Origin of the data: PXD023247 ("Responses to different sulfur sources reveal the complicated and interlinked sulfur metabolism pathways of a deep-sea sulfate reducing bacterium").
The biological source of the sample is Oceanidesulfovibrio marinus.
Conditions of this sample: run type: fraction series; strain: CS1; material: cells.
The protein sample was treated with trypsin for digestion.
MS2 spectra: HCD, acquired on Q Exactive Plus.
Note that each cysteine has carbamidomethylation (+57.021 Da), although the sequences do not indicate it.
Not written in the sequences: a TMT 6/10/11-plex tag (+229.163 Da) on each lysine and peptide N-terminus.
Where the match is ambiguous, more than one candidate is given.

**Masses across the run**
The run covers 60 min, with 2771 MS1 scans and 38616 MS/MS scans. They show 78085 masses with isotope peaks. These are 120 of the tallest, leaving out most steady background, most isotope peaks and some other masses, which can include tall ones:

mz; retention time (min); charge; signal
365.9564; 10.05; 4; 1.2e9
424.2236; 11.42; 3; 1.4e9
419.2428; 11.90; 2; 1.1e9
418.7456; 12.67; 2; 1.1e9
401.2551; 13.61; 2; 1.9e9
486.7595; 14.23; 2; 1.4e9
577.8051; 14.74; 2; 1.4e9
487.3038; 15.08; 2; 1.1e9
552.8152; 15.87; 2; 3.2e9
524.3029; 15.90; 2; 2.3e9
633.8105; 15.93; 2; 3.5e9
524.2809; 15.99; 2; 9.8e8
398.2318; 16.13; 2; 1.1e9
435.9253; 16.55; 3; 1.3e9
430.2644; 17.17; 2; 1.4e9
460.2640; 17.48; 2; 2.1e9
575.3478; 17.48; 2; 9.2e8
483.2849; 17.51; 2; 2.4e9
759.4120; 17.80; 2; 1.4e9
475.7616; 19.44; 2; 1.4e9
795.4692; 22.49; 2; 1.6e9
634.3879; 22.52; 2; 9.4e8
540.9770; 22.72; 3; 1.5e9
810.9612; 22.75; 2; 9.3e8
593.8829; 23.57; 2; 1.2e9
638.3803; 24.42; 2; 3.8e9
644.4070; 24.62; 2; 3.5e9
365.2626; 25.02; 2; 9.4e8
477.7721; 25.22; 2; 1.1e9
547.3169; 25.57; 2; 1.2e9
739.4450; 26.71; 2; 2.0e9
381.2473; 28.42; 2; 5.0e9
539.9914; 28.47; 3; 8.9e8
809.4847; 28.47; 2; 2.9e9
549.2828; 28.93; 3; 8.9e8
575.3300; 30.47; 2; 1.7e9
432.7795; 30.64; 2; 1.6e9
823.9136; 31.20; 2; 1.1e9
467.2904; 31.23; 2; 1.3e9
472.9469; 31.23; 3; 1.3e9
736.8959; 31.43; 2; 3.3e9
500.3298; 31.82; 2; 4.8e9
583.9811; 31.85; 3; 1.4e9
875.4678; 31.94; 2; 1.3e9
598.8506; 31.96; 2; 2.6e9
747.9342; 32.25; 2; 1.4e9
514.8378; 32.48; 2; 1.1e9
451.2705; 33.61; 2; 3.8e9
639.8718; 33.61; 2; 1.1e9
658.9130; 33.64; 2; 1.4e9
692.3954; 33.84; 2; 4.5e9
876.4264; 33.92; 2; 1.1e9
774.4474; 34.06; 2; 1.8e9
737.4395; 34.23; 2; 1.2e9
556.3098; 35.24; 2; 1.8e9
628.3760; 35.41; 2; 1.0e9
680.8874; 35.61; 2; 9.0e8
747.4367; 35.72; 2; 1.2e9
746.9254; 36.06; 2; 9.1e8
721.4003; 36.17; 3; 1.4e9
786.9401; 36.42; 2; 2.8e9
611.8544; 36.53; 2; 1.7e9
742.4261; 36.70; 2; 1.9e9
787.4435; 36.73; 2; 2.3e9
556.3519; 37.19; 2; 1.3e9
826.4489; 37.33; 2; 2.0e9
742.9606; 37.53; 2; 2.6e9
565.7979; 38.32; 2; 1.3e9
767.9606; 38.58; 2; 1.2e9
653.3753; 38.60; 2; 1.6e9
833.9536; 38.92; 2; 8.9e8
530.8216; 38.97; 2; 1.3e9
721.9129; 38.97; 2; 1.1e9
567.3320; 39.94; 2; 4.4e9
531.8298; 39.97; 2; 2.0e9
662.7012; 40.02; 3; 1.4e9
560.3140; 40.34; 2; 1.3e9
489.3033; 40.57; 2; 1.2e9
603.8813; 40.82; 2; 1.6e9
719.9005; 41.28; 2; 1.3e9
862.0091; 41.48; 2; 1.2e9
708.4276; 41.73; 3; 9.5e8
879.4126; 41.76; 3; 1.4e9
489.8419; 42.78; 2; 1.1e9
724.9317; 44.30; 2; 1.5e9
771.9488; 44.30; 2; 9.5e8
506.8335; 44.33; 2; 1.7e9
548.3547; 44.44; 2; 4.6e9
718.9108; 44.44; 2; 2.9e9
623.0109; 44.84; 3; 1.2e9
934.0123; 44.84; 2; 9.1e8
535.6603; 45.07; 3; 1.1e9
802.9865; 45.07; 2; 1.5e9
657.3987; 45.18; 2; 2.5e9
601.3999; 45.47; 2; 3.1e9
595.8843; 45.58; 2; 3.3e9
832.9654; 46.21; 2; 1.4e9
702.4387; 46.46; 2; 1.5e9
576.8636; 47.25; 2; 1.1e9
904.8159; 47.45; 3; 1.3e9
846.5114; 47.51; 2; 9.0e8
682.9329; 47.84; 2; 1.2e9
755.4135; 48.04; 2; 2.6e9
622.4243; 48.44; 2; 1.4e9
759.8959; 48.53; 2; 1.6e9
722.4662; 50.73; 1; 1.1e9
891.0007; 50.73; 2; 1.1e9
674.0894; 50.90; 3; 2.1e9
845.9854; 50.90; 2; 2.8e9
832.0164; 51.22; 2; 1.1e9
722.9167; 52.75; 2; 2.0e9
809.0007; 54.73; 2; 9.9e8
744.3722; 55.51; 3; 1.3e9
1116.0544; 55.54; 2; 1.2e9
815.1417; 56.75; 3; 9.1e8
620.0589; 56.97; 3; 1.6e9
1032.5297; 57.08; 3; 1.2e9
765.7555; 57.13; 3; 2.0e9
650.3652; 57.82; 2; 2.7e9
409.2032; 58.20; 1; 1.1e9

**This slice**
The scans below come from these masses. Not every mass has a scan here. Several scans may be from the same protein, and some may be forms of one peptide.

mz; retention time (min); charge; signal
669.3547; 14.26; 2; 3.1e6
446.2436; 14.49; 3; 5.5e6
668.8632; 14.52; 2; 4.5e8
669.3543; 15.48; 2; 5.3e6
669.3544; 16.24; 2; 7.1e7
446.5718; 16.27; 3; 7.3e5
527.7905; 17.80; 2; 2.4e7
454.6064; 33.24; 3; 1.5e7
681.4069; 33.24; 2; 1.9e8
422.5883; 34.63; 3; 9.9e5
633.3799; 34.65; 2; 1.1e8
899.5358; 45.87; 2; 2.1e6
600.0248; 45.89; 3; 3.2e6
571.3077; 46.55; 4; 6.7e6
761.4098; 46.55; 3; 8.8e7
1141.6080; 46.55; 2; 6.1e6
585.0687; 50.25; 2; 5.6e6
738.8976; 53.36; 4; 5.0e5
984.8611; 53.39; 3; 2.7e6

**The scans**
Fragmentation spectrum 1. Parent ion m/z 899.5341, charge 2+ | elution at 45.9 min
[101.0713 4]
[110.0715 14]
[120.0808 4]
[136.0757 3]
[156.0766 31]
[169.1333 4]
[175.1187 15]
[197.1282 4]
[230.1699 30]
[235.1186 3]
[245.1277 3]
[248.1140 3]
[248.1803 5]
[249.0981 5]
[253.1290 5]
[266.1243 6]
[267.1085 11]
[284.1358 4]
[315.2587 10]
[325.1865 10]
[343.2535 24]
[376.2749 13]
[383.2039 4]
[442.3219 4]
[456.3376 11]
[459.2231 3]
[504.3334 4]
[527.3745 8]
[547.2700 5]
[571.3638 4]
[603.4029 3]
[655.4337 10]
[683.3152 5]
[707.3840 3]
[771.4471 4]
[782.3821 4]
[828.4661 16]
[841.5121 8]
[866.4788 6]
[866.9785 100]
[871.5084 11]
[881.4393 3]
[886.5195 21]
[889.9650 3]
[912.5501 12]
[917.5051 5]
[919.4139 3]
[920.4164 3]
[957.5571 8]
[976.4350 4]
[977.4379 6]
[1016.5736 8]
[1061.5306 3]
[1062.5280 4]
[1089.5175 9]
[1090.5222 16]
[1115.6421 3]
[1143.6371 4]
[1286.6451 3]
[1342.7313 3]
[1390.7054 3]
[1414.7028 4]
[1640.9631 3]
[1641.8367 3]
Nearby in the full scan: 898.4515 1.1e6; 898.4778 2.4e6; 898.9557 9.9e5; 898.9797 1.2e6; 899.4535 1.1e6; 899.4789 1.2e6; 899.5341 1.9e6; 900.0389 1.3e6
Peaks accounted for:
- cleaved tag, 230.1699
- b1, 343.2535
- y6, 886.5195
- y1, 376.2749
- b6, 912.5501
- b2, 456.3376
- a1, 315.2587
- b4, 655.4337
- y7, 957.5571
- b5, 841.5121
- b3, 527.3745
- y8, 1143.6371
- imm Q, 101.0713
- y2, 504.3334
- y10, 1342.7313
- y3, 603.4029
Candidate: ILAQWAPGEVQK (very strong)
From: Type IV pilus secretin PilQ (pilQ, A0A6P1ZIH4)

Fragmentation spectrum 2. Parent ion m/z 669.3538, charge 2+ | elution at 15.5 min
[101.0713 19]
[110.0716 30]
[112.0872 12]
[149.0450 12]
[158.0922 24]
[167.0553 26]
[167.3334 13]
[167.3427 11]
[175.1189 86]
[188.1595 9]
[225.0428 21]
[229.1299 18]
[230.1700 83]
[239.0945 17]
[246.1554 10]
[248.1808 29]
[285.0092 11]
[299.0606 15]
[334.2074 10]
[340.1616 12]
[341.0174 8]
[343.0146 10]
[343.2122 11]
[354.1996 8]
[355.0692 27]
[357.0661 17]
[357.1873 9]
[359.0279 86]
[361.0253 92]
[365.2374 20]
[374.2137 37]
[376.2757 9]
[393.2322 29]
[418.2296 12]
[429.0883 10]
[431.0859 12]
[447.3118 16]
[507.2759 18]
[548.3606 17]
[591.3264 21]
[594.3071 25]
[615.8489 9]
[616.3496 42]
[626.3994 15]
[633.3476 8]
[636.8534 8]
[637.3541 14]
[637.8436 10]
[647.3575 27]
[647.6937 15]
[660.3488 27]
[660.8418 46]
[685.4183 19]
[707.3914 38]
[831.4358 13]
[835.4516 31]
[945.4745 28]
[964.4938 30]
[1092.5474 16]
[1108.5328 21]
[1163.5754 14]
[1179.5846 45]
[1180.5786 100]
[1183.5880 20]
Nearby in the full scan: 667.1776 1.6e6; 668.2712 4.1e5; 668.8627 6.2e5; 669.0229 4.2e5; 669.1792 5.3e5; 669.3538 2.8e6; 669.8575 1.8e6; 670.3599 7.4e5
Peaks accounted for:
- y1, 175.1189
- cleaved tag, 230.1700
- parent-17(2+), 660.8418
- b4, 707.3914
- y3, 374.2137
- b5, 835.4516
- b6, 964.4938
- b1, 393.2322
- y8, 945.4745
- parent-18(2+), 660.3488
- b3, 594.3071
- y1-17, 158.0922
- a1, 365.2374
- imm Q, 101.0713
- b2, 507.2759
- y2-17, 229.1299
- b7, 1092.5474
- y7, 831.4358
- imm R-17, 112.0872
- y2, 246.1554
- y3-17, 357.1873
Candidate: YNSLQQ(+0.98)QAR (very strong)
From: Prepilin-type N-terminal cleavage/methylation domain-containing protein (DQK91_13435, A0A6P1ZF55)

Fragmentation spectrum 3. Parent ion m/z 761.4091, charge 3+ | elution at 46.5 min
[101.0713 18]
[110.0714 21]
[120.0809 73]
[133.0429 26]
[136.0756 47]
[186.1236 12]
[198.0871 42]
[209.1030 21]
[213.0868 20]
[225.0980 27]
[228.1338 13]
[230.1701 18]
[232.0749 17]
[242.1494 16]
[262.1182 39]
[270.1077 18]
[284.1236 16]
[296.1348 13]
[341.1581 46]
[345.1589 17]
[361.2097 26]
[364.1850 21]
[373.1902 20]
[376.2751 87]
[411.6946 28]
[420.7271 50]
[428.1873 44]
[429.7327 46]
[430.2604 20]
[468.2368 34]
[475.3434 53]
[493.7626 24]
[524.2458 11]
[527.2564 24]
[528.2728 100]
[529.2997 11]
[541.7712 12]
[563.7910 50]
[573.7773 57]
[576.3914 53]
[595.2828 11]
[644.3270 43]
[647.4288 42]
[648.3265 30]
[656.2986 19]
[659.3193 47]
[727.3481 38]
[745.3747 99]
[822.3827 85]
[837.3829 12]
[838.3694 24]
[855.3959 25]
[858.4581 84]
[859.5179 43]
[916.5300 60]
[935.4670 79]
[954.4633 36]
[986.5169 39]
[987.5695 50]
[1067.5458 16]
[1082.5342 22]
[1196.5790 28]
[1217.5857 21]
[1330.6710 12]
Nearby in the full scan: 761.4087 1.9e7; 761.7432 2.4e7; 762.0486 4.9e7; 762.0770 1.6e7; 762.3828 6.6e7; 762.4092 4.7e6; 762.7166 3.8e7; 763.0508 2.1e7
Peaks accounted for:
- y1, 376.2751
- b5, 822.3827
- b6, 935.4670
- imm F, 120.0809
- y7, 916.5300
- y3, 576.3914
- y2, 475.3434
- y8, 987.5695
- b4, 659.3193
- imm Y, 136.0756
- y4, 647.4288
- b8, 1196.5790
- b7, 1082.5342
- y6(2+), 430.2604
- cleaved tag, 230.1701
- int GPD, 270.1077
- int PDA, 284.1236
- int VAG, 228.1338
Candidate: DAENYLFNVAGPDATVK (very strong)
From: Protein HflK (hflK, A0A6P1ZMT4)

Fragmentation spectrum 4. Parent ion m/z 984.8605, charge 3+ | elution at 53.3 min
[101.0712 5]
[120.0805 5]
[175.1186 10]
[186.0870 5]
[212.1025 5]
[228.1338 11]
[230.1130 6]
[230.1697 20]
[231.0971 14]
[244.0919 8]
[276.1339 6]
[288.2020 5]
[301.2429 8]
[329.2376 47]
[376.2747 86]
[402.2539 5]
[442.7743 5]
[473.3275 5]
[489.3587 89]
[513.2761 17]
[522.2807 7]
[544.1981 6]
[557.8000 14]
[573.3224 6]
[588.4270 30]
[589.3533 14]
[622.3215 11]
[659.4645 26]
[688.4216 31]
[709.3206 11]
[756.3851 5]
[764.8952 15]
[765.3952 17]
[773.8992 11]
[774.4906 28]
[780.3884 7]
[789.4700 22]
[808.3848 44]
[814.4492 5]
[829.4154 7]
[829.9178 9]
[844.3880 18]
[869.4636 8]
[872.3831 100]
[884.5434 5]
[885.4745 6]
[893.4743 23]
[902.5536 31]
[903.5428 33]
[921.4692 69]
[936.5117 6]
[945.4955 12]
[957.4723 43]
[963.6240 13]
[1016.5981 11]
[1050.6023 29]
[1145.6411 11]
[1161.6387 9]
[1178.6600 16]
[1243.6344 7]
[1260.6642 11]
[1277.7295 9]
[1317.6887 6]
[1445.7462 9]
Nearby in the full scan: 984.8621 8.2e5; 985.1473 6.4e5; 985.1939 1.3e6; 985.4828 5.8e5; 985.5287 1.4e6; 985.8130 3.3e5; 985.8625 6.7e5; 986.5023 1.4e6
Peaks accounted for:
- y2, 489.3587
- y1, 376.2747
- b1, 329.2376
- b6, 902.5536
- b4, 688.4216
- y3, 588.4270
- y7, 1050.6023
- y5, 774.4906
- y4, 659.4645
- b5, 789.4700
- cleaved tag, 230.1697
- y8, 1178.6600
- int TE, 231.0971
- b3, 589.3533
- b7, 1016.5981
- int IN, 228.1338
- b8, 1145.6411
- b9, 1260.6642
- y9, 1277.7295
- b11, 1445.7462
- y8-17, 1161.6387
- int NE, 244.0919
- a1, 301.2429
- b9-17, 1243.6344
- int QF, 276.1339
- int QT, 230.1130
- b10, 1317.6887
- imm Q, 101.0712
- b6-18, 884.5434
- imm F, 120.0805
- int QT-18, 212.1025
- int GQ, 186.0870
Candidate: VPYVTINEDGQTEVQFEDAVLK (very strong)
From: Type IV pilus secretin PilQ (pilQ, A0A6P1ZIH4)

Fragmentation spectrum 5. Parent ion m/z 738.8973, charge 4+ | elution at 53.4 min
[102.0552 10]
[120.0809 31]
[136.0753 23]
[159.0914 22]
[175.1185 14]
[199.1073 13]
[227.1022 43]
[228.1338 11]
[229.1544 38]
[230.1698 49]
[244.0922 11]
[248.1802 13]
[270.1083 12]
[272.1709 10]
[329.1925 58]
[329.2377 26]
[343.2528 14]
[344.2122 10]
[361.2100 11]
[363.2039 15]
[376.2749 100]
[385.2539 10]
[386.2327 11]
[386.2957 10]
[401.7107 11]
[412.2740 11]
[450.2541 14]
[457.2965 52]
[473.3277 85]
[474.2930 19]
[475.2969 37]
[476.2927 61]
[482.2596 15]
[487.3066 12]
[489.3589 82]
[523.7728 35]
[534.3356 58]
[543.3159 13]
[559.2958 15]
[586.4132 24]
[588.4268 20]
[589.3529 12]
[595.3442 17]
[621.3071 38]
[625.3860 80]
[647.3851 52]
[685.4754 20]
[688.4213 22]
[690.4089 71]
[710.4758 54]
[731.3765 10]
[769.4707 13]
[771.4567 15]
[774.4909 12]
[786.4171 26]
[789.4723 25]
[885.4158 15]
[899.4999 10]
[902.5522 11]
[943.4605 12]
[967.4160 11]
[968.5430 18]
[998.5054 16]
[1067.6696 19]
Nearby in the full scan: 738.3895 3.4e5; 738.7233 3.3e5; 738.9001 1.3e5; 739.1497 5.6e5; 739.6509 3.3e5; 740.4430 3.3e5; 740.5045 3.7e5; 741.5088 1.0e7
Same neutral mass as scan 4, at another charge and at about the same time. The peaks in common include scan 4's b3, b4, b5, b6, y1, y2, y3 and y5.
Peaks accounted for:
- y1, 376.2749
- y2, 489.3589
- cleaved tag, 230.1698
- imm F, 120.0809
- b1, 329.2377
- b5, 789.4723
- imm Y, 136.0753
- b4, 688.4213
- y3, 588.4268
- b5-18, 771.4567
- y5, 774.4909
- b3, 589.3529
- b6, 902.5522
- imm E, 102.0552
Candidate: VPYVTINEDGQTEVQFEDAVLK (strong)
From: Type IV pilus secretin PilQ (pilQ, A0A6P1ZIH4)

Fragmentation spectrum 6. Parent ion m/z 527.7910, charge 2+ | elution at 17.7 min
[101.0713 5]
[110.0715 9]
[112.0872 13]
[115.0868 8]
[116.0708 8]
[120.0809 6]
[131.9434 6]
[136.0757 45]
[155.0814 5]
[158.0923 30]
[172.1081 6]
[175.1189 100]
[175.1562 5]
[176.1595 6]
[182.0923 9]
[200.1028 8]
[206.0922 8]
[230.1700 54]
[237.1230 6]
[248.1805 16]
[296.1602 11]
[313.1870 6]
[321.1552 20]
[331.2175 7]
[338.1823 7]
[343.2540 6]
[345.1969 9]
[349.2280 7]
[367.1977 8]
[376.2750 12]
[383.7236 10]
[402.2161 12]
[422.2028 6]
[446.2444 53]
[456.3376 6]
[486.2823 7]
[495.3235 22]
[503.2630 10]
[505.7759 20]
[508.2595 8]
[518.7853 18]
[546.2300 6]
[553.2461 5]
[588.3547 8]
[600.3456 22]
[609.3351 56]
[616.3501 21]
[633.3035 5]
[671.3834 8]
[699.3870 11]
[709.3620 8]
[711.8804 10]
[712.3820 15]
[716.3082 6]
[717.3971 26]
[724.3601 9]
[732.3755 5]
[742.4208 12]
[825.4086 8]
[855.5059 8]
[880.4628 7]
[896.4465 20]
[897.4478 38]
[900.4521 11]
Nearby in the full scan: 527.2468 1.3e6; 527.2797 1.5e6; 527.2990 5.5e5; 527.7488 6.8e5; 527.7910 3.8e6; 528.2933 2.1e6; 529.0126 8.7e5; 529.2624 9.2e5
Peaks accounted for:
- y1, 175.1189
- y5, 609.3351
- cleaved tag, 230.1700
- b2, 446.2444
- imm Y, 136.0757
- y1-17, 158.0923
- b5, 717.3971
- b4, 616.3501
- y2-17, 321.1552
- parent-18(2+), 518.7853
- imm R-17, 112.0872
- b5-18, 699.3870
- b3, 503.2630
- y6, 724.3601
- a4, 588.3547
- b6, 880.4628
- b1, 331.2175
- y2, 338.1823
- y3-17, 422.2028
Candidate: TN(+0.98)GLTYR (very strong)
From: Type IV pilus secretin PilQ (pilQ, A0A6P1ZIH4)

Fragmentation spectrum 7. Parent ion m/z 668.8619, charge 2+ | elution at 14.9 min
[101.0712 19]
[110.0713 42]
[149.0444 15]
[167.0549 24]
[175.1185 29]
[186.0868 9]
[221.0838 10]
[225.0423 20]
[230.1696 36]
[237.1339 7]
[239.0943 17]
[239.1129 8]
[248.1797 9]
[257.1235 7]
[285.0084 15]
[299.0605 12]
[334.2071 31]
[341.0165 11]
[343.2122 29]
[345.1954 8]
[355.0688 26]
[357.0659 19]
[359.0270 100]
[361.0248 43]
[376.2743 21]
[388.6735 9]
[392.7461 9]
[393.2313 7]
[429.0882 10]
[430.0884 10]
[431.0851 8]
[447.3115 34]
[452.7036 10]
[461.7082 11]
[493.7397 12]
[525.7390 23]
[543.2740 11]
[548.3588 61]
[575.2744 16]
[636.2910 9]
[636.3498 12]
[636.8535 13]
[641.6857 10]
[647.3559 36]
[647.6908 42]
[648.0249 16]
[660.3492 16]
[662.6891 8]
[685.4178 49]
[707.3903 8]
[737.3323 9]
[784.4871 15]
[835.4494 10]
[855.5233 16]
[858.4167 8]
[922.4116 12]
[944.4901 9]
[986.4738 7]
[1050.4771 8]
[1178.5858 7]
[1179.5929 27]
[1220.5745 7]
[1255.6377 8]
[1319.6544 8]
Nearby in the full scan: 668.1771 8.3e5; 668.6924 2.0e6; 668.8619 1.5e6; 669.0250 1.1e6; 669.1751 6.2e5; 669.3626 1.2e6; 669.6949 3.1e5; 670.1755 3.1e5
Against scan 2, this peptide measures about 0.98 Da lighter. Shared peaks include that scan's b1, b4, b5 and y1. Shifted by that mass: scan 2's y8 to 944.4901.
Peaks accounted for:
- cleaved tag, 230.1696
- y1, 175.1185
- imm Q, 101.0712
- parent-17(2+), 660.3492
- b5, 835.4494
- y8, 944.4901
- b4, 707.3903
- b1, 393.2313
Candidate: YNSLQQQAR (strong)
From: Prepilin-type N-terminal cleavage/methylation domain-containing protein (DQK91_13435, A0A6P1ZF55)

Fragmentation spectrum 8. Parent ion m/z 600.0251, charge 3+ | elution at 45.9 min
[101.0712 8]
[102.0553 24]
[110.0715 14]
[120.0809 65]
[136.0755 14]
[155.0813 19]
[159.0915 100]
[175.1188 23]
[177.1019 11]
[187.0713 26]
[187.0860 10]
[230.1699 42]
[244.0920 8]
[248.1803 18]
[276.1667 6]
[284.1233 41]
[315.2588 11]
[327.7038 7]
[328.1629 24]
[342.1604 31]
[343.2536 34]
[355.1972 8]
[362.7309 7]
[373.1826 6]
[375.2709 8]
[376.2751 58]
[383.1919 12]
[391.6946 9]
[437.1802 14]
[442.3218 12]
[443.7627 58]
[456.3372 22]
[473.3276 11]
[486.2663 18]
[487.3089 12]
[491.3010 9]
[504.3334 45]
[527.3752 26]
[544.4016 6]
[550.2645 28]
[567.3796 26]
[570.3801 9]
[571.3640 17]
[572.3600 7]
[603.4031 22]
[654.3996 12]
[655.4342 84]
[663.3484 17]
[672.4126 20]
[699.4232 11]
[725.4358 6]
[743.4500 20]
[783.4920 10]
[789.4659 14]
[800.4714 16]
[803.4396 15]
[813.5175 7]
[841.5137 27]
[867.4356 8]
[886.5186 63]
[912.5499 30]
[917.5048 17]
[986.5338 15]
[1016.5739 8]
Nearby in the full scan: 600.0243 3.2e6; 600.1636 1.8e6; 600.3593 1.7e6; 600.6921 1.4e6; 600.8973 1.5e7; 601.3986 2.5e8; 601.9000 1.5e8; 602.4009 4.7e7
Same neutral mass as scan 1, in a different charge state and at about the same time. Recurring here: that scan's b3, b4, b5, b6, y1, y2, y3 and y6.
Peaks accounted for:
- imm W, 159.0915
- b4, 655.4342
- y6, 886.5186
- y1, 376.2751
- y6(2+), 443.7627
- y2, 504.3334
- cleaved tag, 230.1699
- int PGE, 284.1233
- b1, 343.2536
- b6, 912.5499
- b5, 841.5137
- int GE, 187.0713
- b3, 527.3752
- imm E, 102.0553
- y3, 603.4031
- b2, 456.3372
- int PG, 155.0813
- y5, 789.4659
- int PGEV, 383.1919
- y2-17, 487.3089
- a1, 315.2588
- imm Q, 101.0712
- a5, 813.5175
Candidate: ILAQWAPGEVQK (very strong)
From: Type IV pilus secretin PilQ (pilQ, A0A6P1ZIH4)

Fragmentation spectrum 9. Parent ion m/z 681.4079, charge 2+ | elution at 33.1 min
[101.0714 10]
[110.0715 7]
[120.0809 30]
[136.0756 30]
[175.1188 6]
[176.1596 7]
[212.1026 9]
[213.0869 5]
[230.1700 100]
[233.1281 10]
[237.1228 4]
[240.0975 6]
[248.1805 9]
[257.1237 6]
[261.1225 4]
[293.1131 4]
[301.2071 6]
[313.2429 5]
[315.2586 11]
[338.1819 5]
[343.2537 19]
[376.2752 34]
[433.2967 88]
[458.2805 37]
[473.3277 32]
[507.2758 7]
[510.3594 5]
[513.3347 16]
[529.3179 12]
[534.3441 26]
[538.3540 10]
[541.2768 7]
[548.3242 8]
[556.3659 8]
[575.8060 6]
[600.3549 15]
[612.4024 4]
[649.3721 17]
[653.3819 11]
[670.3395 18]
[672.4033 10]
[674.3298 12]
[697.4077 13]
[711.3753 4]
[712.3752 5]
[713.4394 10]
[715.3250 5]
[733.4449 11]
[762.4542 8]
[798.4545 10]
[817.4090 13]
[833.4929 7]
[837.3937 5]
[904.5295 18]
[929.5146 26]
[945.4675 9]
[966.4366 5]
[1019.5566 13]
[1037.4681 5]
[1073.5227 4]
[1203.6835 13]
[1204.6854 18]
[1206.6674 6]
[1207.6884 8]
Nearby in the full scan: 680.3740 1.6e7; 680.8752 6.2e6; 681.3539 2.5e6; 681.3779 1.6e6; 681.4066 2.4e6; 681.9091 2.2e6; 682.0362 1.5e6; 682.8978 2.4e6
Peaks accounted for:
- cleaved tag, 230.1700
- y2, 433.2967
- b2, 458.2805
- y1, 376.2752
- b7, 929.5146
- b1, 343.2537
- y7, 904.5295
- y4, 649.3721
- b4, 600.3549
- y8, 1019.5566
- b3, 529.3179
- a1, 315.2586
- parent-18(2+), 672.4033
- b5, 713.4394
- y3, 548.3242
- y5, 762.4542
- y6, 833.4929
Candidate: IDAALTDGK (very strong)
From: Protein HflK (hflK, A0A6P1ZMT4)

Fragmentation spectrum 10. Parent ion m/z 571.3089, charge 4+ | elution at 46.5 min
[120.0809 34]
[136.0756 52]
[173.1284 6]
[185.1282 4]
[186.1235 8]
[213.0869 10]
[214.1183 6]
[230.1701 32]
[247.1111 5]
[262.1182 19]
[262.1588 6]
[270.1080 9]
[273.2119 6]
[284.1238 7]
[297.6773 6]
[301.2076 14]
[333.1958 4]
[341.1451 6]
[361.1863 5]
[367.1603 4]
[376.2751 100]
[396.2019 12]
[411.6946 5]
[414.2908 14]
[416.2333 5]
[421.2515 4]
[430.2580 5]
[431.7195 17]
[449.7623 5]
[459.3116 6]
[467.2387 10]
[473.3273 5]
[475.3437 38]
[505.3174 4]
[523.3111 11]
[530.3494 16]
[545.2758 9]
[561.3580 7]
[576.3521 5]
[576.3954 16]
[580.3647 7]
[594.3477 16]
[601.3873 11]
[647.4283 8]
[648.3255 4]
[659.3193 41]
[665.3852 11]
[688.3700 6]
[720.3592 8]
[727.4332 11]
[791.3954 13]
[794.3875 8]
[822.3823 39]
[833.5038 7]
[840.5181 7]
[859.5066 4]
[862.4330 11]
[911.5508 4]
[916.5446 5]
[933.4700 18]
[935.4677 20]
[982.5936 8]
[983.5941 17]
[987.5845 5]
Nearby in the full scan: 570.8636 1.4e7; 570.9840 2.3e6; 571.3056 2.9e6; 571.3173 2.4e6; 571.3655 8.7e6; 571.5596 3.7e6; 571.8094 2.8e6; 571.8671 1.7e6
The same neutral mass as scan 3, in a different charge state and at about the same time. Recurring here: scan 3's b4, b5, b6, y1, y2, y3, y4 and y6(2+).
Peaks accounted for:
- y1, 376.2751
- imm Y, 136.0756
- b4, 659.3193
- b5, 822.3823
- y2, 475.3437
- imm F, 120.0809
- cleaved tag, 230.1701
- b6, 935.4677
- int FN, 262.1182
- y3, 576.3954
- int PD, 213.0869
- int GPD, 270.1080
- b3, 545.2758
- y4, 647.4283
- a5, 794.3875
- int NV-28, 186.1235
- int PDA, 284.1238
- int NV, 214.1183
- int AGPD, 341.1451
- y7-18(2+), 449.7623
- int FNV, 361.1863
- y6(2+), 430.2580
- b2, 416.2333
- y6-18(2+), 421.2515
- y6, 859.5066
Candidate: DAENYLFNVAGPDATVK (very strong)
From: Protein HflK (hflK, A0A6P1ZMT4)

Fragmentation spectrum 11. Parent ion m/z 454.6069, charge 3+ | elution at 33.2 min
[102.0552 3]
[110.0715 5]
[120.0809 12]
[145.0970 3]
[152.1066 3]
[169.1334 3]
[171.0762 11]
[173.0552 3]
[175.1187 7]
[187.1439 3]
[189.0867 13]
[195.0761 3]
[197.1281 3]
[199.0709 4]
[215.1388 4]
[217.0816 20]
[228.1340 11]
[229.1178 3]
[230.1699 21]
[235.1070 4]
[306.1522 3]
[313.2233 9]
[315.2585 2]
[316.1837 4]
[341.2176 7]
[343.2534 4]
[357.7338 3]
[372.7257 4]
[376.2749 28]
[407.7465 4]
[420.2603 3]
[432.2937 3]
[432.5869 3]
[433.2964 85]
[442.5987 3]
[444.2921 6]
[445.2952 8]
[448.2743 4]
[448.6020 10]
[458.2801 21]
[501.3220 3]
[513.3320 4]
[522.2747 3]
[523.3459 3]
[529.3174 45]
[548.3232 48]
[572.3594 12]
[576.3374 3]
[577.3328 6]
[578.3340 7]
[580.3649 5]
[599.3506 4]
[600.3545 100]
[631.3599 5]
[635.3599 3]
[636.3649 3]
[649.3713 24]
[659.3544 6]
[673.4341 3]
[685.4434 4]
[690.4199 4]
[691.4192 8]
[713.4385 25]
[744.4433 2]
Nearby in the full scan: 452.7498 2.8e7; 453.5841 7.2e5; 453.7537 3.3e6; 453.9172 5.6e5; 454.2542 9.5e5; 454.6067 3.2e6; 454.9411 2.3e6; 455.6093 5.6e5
Same neutral mass as scan 9, at another charge and at about the same time. The peaks in common include scan 9's b2, b3, b4, b5, y1, y2, y3 and y4.
Peaks accounted for:
- b4, 600.3545
- y2, 433.2964
- y3, 548.3232
- b3, 529.3174
- y1, 376.2749
- b5, 713.4385
- y4, 649.3713
- cleaved tag, 230.1699
- b2, 458.2801
- int TD, 217.0816
- int TD-28, 189.0867
- a4, 572.3594
- parent-18(3+), 448.6020
- y4-18, 631.3599
- y5-18(2+), 372.7257
- b1, 343.2534
- y4-18(2+), 316.1837
- int LT, 215.1388
- a5, 685.4434
- int TD-18, 199.0709
- int LT-18, 197.1281
- a3, 501.3220
- int LT-28, 187.1439
- int DG, 173.0552
- y5-18, 744.4433
- a1, 315.2585
Candidate: IDAALTDGK (very strong)
From: Protein HflK (hflK, A0A6P1ZMT4)

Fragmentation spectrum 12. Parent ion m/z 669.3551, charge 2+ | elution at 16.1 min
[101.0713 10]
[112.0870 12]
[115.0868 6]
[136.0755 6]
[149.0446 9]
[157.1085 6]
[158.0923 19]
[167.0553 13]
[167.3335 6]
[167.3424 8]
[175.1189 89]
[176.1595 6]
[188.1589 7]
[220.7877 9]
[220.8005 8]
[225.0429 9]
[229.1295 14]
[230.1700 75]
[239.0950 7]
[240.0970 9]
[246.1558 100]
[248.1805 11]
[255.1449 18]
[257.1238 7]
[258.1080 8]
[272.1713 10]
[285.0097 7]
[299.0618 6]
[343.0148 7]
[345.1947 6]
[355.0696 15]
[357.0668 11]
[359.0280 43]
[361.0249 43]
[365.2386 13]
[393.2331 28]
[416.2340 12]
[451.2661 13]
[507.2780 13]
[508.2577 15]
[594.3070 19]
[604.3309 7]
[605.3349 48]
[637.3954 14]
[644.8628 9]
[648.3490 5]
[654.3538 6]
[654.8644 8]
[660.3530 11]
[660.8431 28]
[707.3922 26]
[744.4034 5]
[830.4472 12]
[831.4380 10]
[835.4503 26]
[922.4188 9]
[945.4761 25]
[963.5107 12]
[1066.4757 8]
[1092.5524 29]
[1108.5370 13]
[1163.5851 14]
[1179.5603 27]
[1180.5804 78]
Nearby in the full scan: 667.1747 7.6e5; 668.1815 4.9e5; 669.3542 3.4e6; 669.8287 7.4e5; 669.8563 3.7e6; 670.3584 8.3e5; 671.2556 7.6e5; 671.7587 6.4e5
Same precursor as scan 2. A modification may sit on another residue here, which would move the fragments between the two sites. The peaks in common include that scan's b3, b4, b5, b7, y1, y2, y7 and y8.
Peaks accounted for:
- y2, 246.1558
- y1, 175.1189
- cleaved tag, 230.1700
- b7, 1092.5524
- b1, 393.2331
- parent-17(2+), 660.8431
- b5, 835.4503
- b4, 707.3922
- y8, 945.4761
- b3, 594.3070
- y1-17, 158.0923
- b8, 1163.5851
- y2-17, 229.1295
- a1, 365.2386
- b2, 507.2780
- b6, 963.5107
- imm R-17, 112.0870
- parent-18(2+), 660.3530
- y7, 831.4380
- imm Q, 101.0713
- int QQ(+0.98), 258.1080
- int QQ, 257.1238
- y1-18, 157.1085
- imm Y, 136.0755
- y6, 744.4034
Candidate: YNSLQQQ(+0.98)AR (very strong)
From: Prepilin-type N-terminal cleavage/methylation domain-containing protein (DQK91_13435, A0A6P1ZF55)

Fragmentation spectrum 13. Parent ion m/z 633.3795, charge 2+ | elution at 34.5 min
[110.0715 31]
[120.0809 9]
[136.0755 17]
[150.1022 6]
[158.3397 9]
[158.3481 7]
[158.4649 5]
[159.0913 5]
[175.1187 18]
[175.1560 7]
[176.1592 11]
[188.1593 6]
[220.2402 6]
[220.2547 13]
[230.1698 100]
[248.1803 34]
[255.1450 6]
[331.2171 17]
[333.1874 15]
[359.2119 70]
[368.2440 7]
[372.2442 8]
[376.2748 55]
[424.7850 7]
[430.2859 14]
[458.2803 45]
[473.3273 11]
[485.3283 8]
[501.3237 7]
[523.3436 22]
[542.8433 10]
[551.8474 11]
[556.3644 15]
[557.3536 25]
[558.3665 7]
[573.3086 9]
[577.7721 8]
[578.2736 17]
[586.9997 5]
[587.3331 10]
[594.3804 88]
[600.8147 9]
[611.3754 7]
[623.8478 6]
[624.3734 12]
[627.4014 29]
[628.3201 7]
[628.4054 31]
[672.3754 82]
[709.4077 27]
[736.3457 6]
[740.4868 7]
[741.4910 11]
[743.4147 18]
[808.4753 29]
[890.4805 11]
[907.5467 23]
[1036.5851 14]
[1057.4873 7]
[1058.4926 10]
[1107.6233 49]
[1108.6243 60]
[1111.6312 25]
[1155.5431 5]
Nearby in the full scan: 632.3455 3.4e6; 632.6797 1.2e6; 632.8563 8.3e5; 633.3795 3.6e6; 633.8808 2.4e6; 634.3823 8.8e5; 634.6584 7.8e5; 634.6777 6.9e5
Peaks accounted for:
- cleaved tag, 230.1698
- y3, 594.3804
- b4, 672.3754
- b1, 359.2119
- y1, 376.2748
- b2, 458.2803
- y5, 808.4753
- y4, 709.4077
- b3, 557.3536
- y6, 907.5467
- y2, 523.3436
- b5, 743.4147
- a1, 331.2171
- a2, 430.2859
- parent-18(2+), 624.3734
- b6, 890.4805
- imm F, 120.0809
Candidate: EVVDAFK (very strong)
From: Protein HflK (hflK, A0A6P1ZMT4)

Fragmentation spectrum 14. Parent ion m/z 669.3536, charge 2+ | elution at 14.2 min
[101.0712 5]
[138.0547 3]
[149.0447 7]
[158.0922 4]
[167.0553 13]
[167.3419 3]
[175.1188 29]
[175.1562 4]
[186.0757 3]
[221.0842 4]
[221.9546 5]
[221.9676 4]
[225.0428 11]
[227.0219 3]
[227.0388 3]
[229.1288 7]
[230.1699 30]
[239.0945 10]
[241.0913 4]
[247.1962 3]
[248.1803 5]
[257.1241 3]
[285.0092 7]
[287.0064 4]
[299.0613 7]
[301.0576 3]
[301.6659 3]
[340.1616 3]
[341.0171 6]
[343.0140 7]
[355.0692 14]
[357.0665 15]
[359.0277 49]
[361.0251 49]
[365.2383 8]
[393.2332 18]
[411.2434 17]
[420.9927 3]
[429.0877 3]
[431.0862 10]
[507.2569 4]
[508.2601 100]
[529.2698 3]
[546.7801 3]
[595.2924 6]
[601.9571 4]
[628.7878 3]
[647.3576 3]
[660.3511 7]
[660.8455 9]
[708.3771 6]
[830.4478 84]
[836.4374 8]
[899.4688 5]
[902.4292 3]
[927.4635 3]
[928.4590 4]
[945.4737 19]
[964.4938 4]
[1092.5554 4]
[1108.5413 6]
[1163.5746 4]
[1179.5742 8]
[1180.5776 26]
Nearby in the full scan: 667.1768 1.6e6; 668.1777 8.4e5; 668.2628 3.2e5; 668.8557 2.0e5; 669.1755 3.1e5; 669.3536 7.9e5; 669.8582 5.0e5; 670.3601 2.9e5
Same precursor as scan 2. A modification may sit on another residue here, which would move the fragments between the two sites. The peaks in common include that scan's b1, b6, b7, y1 and y8.
Peaks accounted for:
- b2, 508.2601
- y7, 830.4478
- cleaved tag, 230.1699
- y1, 175.1188
- y8, 945.4737
- b1, 393.2332
- parent-17(2+), 660.8455
- a1, 365.2383
- b5, 836.4374
- parent-18(2+), 660.3511
- y2-17, 229.1288
- b4, 708.3771
- b3, 595.2924
- imm Q, 101.0712
- b7, 1092.5554
- y1-17, 158.0922
- b6, 964.4938
- y8-18, 927.4635
- int QQ, 257.1241
Candidate: YN(+0.98)SLQQQAR (very strong)
From: Prepilin-type N-terminal cleavage/methylation domain-containing protein (DQK91_13435, A0A6P1ZF55)

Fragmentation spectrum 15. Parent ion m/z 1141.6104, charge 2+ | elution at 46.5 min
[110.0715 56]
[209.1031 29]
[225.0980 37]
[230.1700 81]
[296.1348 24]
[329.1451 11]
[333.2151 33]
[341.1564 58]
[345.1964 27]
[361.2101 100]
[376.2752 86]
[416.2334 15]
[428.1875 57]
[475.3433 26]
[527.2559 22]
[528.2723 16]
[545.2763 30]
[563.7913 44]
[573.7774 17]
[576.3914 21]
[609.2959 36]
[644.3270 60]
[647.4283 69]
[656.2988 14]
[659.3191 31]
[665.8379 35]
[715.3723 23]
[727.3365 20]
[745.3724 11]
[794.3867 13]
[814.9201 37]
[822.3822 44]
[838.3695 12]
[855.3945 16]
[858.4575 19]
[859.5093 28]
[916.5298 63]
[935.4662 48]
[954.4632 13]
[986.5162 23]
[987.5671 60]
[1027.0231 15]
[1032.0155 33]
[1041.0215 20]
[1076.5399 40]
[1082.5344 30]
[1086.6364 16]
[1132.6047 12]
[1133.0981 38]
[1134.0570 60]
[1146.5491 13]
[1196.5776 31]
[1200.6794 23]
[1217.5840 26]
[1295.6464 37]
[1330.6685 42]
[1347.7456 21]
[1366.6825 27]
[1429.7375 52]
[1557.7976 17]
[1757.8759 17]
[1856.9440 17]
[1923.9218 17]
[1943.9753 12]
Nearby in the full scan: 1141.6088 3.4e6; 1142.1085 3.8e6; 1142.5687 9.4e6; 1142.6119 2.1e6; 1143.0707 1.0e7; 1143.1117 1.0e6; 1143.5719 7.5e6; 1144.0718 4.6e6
The same neutral mass as scan 10, in a different charge state and at about the same time. Shared peaks include that scan's b4, b5, b6, y1, y2, y3, y4 and y6.
Peaks accounted for:
- y1, 376.2752
- cleaved tag, 230.1700
- y4, 647.4283
- y7, 916.5298
- y8, 987.5671
- b6, 935.4662
- b5, 822.3822
- parent-17(2+), 1133.0981
- b9, 1295.6464
- b8, 1196.5776
- b4, 659.3191
- b3, 545.2763
- b7, 1082.5344
- y6, 859.5093
- b1, 345.1964
- b10, 1366.6825
- y2, 475.3433
- y10, 1200.6794
- y11, 1347.7456
- y3, 576.3914
- y9, 1086.6364
- b2, 416.2334
- a5, 794.3867
- parent-18(2+), 1132.6047
Candidate: DAENYLFNVAGPDATVK (very strong)
From: Protein HflK (hflK, A0A6P1ZMT4)

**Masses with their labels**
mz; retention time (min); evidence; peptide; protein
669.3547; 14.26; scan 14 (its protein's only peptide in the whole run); YN(+0.98)SLQQQAR; Prepilin-type N-terminal cleavage/methylation domain-containing protein (A0A6P1ZF55) (rests on one peptide)
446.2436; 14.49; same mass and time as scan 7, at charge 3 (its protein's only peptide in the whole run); YNSLQQQAR; Prepilin-type N-terminal cleavage/methylation domain-containing protein (A0A6P1ZF55) (rests on one peptide)
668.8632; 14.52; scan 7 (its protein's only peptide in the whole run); YNSLQQQAR; Prepilin-type N-terminal cleavage/methylation domain-containing protein (A0A6P1ZF55) (rests on one peptide)
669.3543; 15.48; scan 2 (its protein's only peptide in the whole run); YNSLQQ(+0.98)QAR; Prepilin-type N-terminal cleavage/methylation domain-containing protein (A0A6P1ZF55) (rests on one peptide)
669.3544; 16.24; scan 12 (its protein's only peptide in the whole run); YNSLQQQ(+0.98)AR; Prepilin-type N-terminal cleavage/methylation domain-containing protein (A0A6P1ZF55) (rests on one peptide)
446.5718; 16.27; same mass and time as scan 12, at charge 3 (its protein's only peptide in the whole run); YNSLQQQ(+0.98)AR; Prepilin-type N-terminal cleavage/methylation domain-containing protein (A0A6P1ZF55) (rests on one peptide)
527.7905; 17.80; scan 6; TN(+0.98)GLTYR; pilQ
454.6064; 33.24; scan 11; IDAALTDGK; hflK
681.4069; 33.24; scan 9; IDAALTDGK; hflK
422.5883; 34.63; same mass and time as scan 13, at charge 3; EVVDAFK; hflK
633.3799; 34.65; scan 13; EVVDAFK; hflK
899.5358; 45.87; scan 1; ILAQWAPGEVQK; pilQ
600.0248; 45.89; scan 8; ILAQWAPGEVQK; pilQ
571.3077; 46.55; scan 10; DAENYLFNVAGPDATVK; hflK
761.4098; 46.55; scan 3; DAENYLFNVAGPDATVK; hflK
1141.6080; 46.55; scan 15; DAENYLFNVAGPDATVK; hflK
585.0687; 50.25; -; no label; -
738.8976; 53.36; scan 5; VPYVTINEDGQTEVQFEDAVLK; pilQ
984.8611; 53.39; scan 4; VPYVTINEDGQTEVQFEDAVLK; pilQ

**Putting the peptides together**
- Scans 1, 4, 5, 6 and 8: 3 peptides of Type IV pilus secretin PilQ (pilQ, A0A6P1ZIH4). These scans cover residues 132-138, 395-416 and 521-532 of its 569 residues.
- Scans 3, 9, 10, 11, 13 and 15: 3 peptides of Protein HflK (hflK, A0A6P1ZMT4). These scans cover residues 149-165, 181-189 and 226-232 of its 364 residues.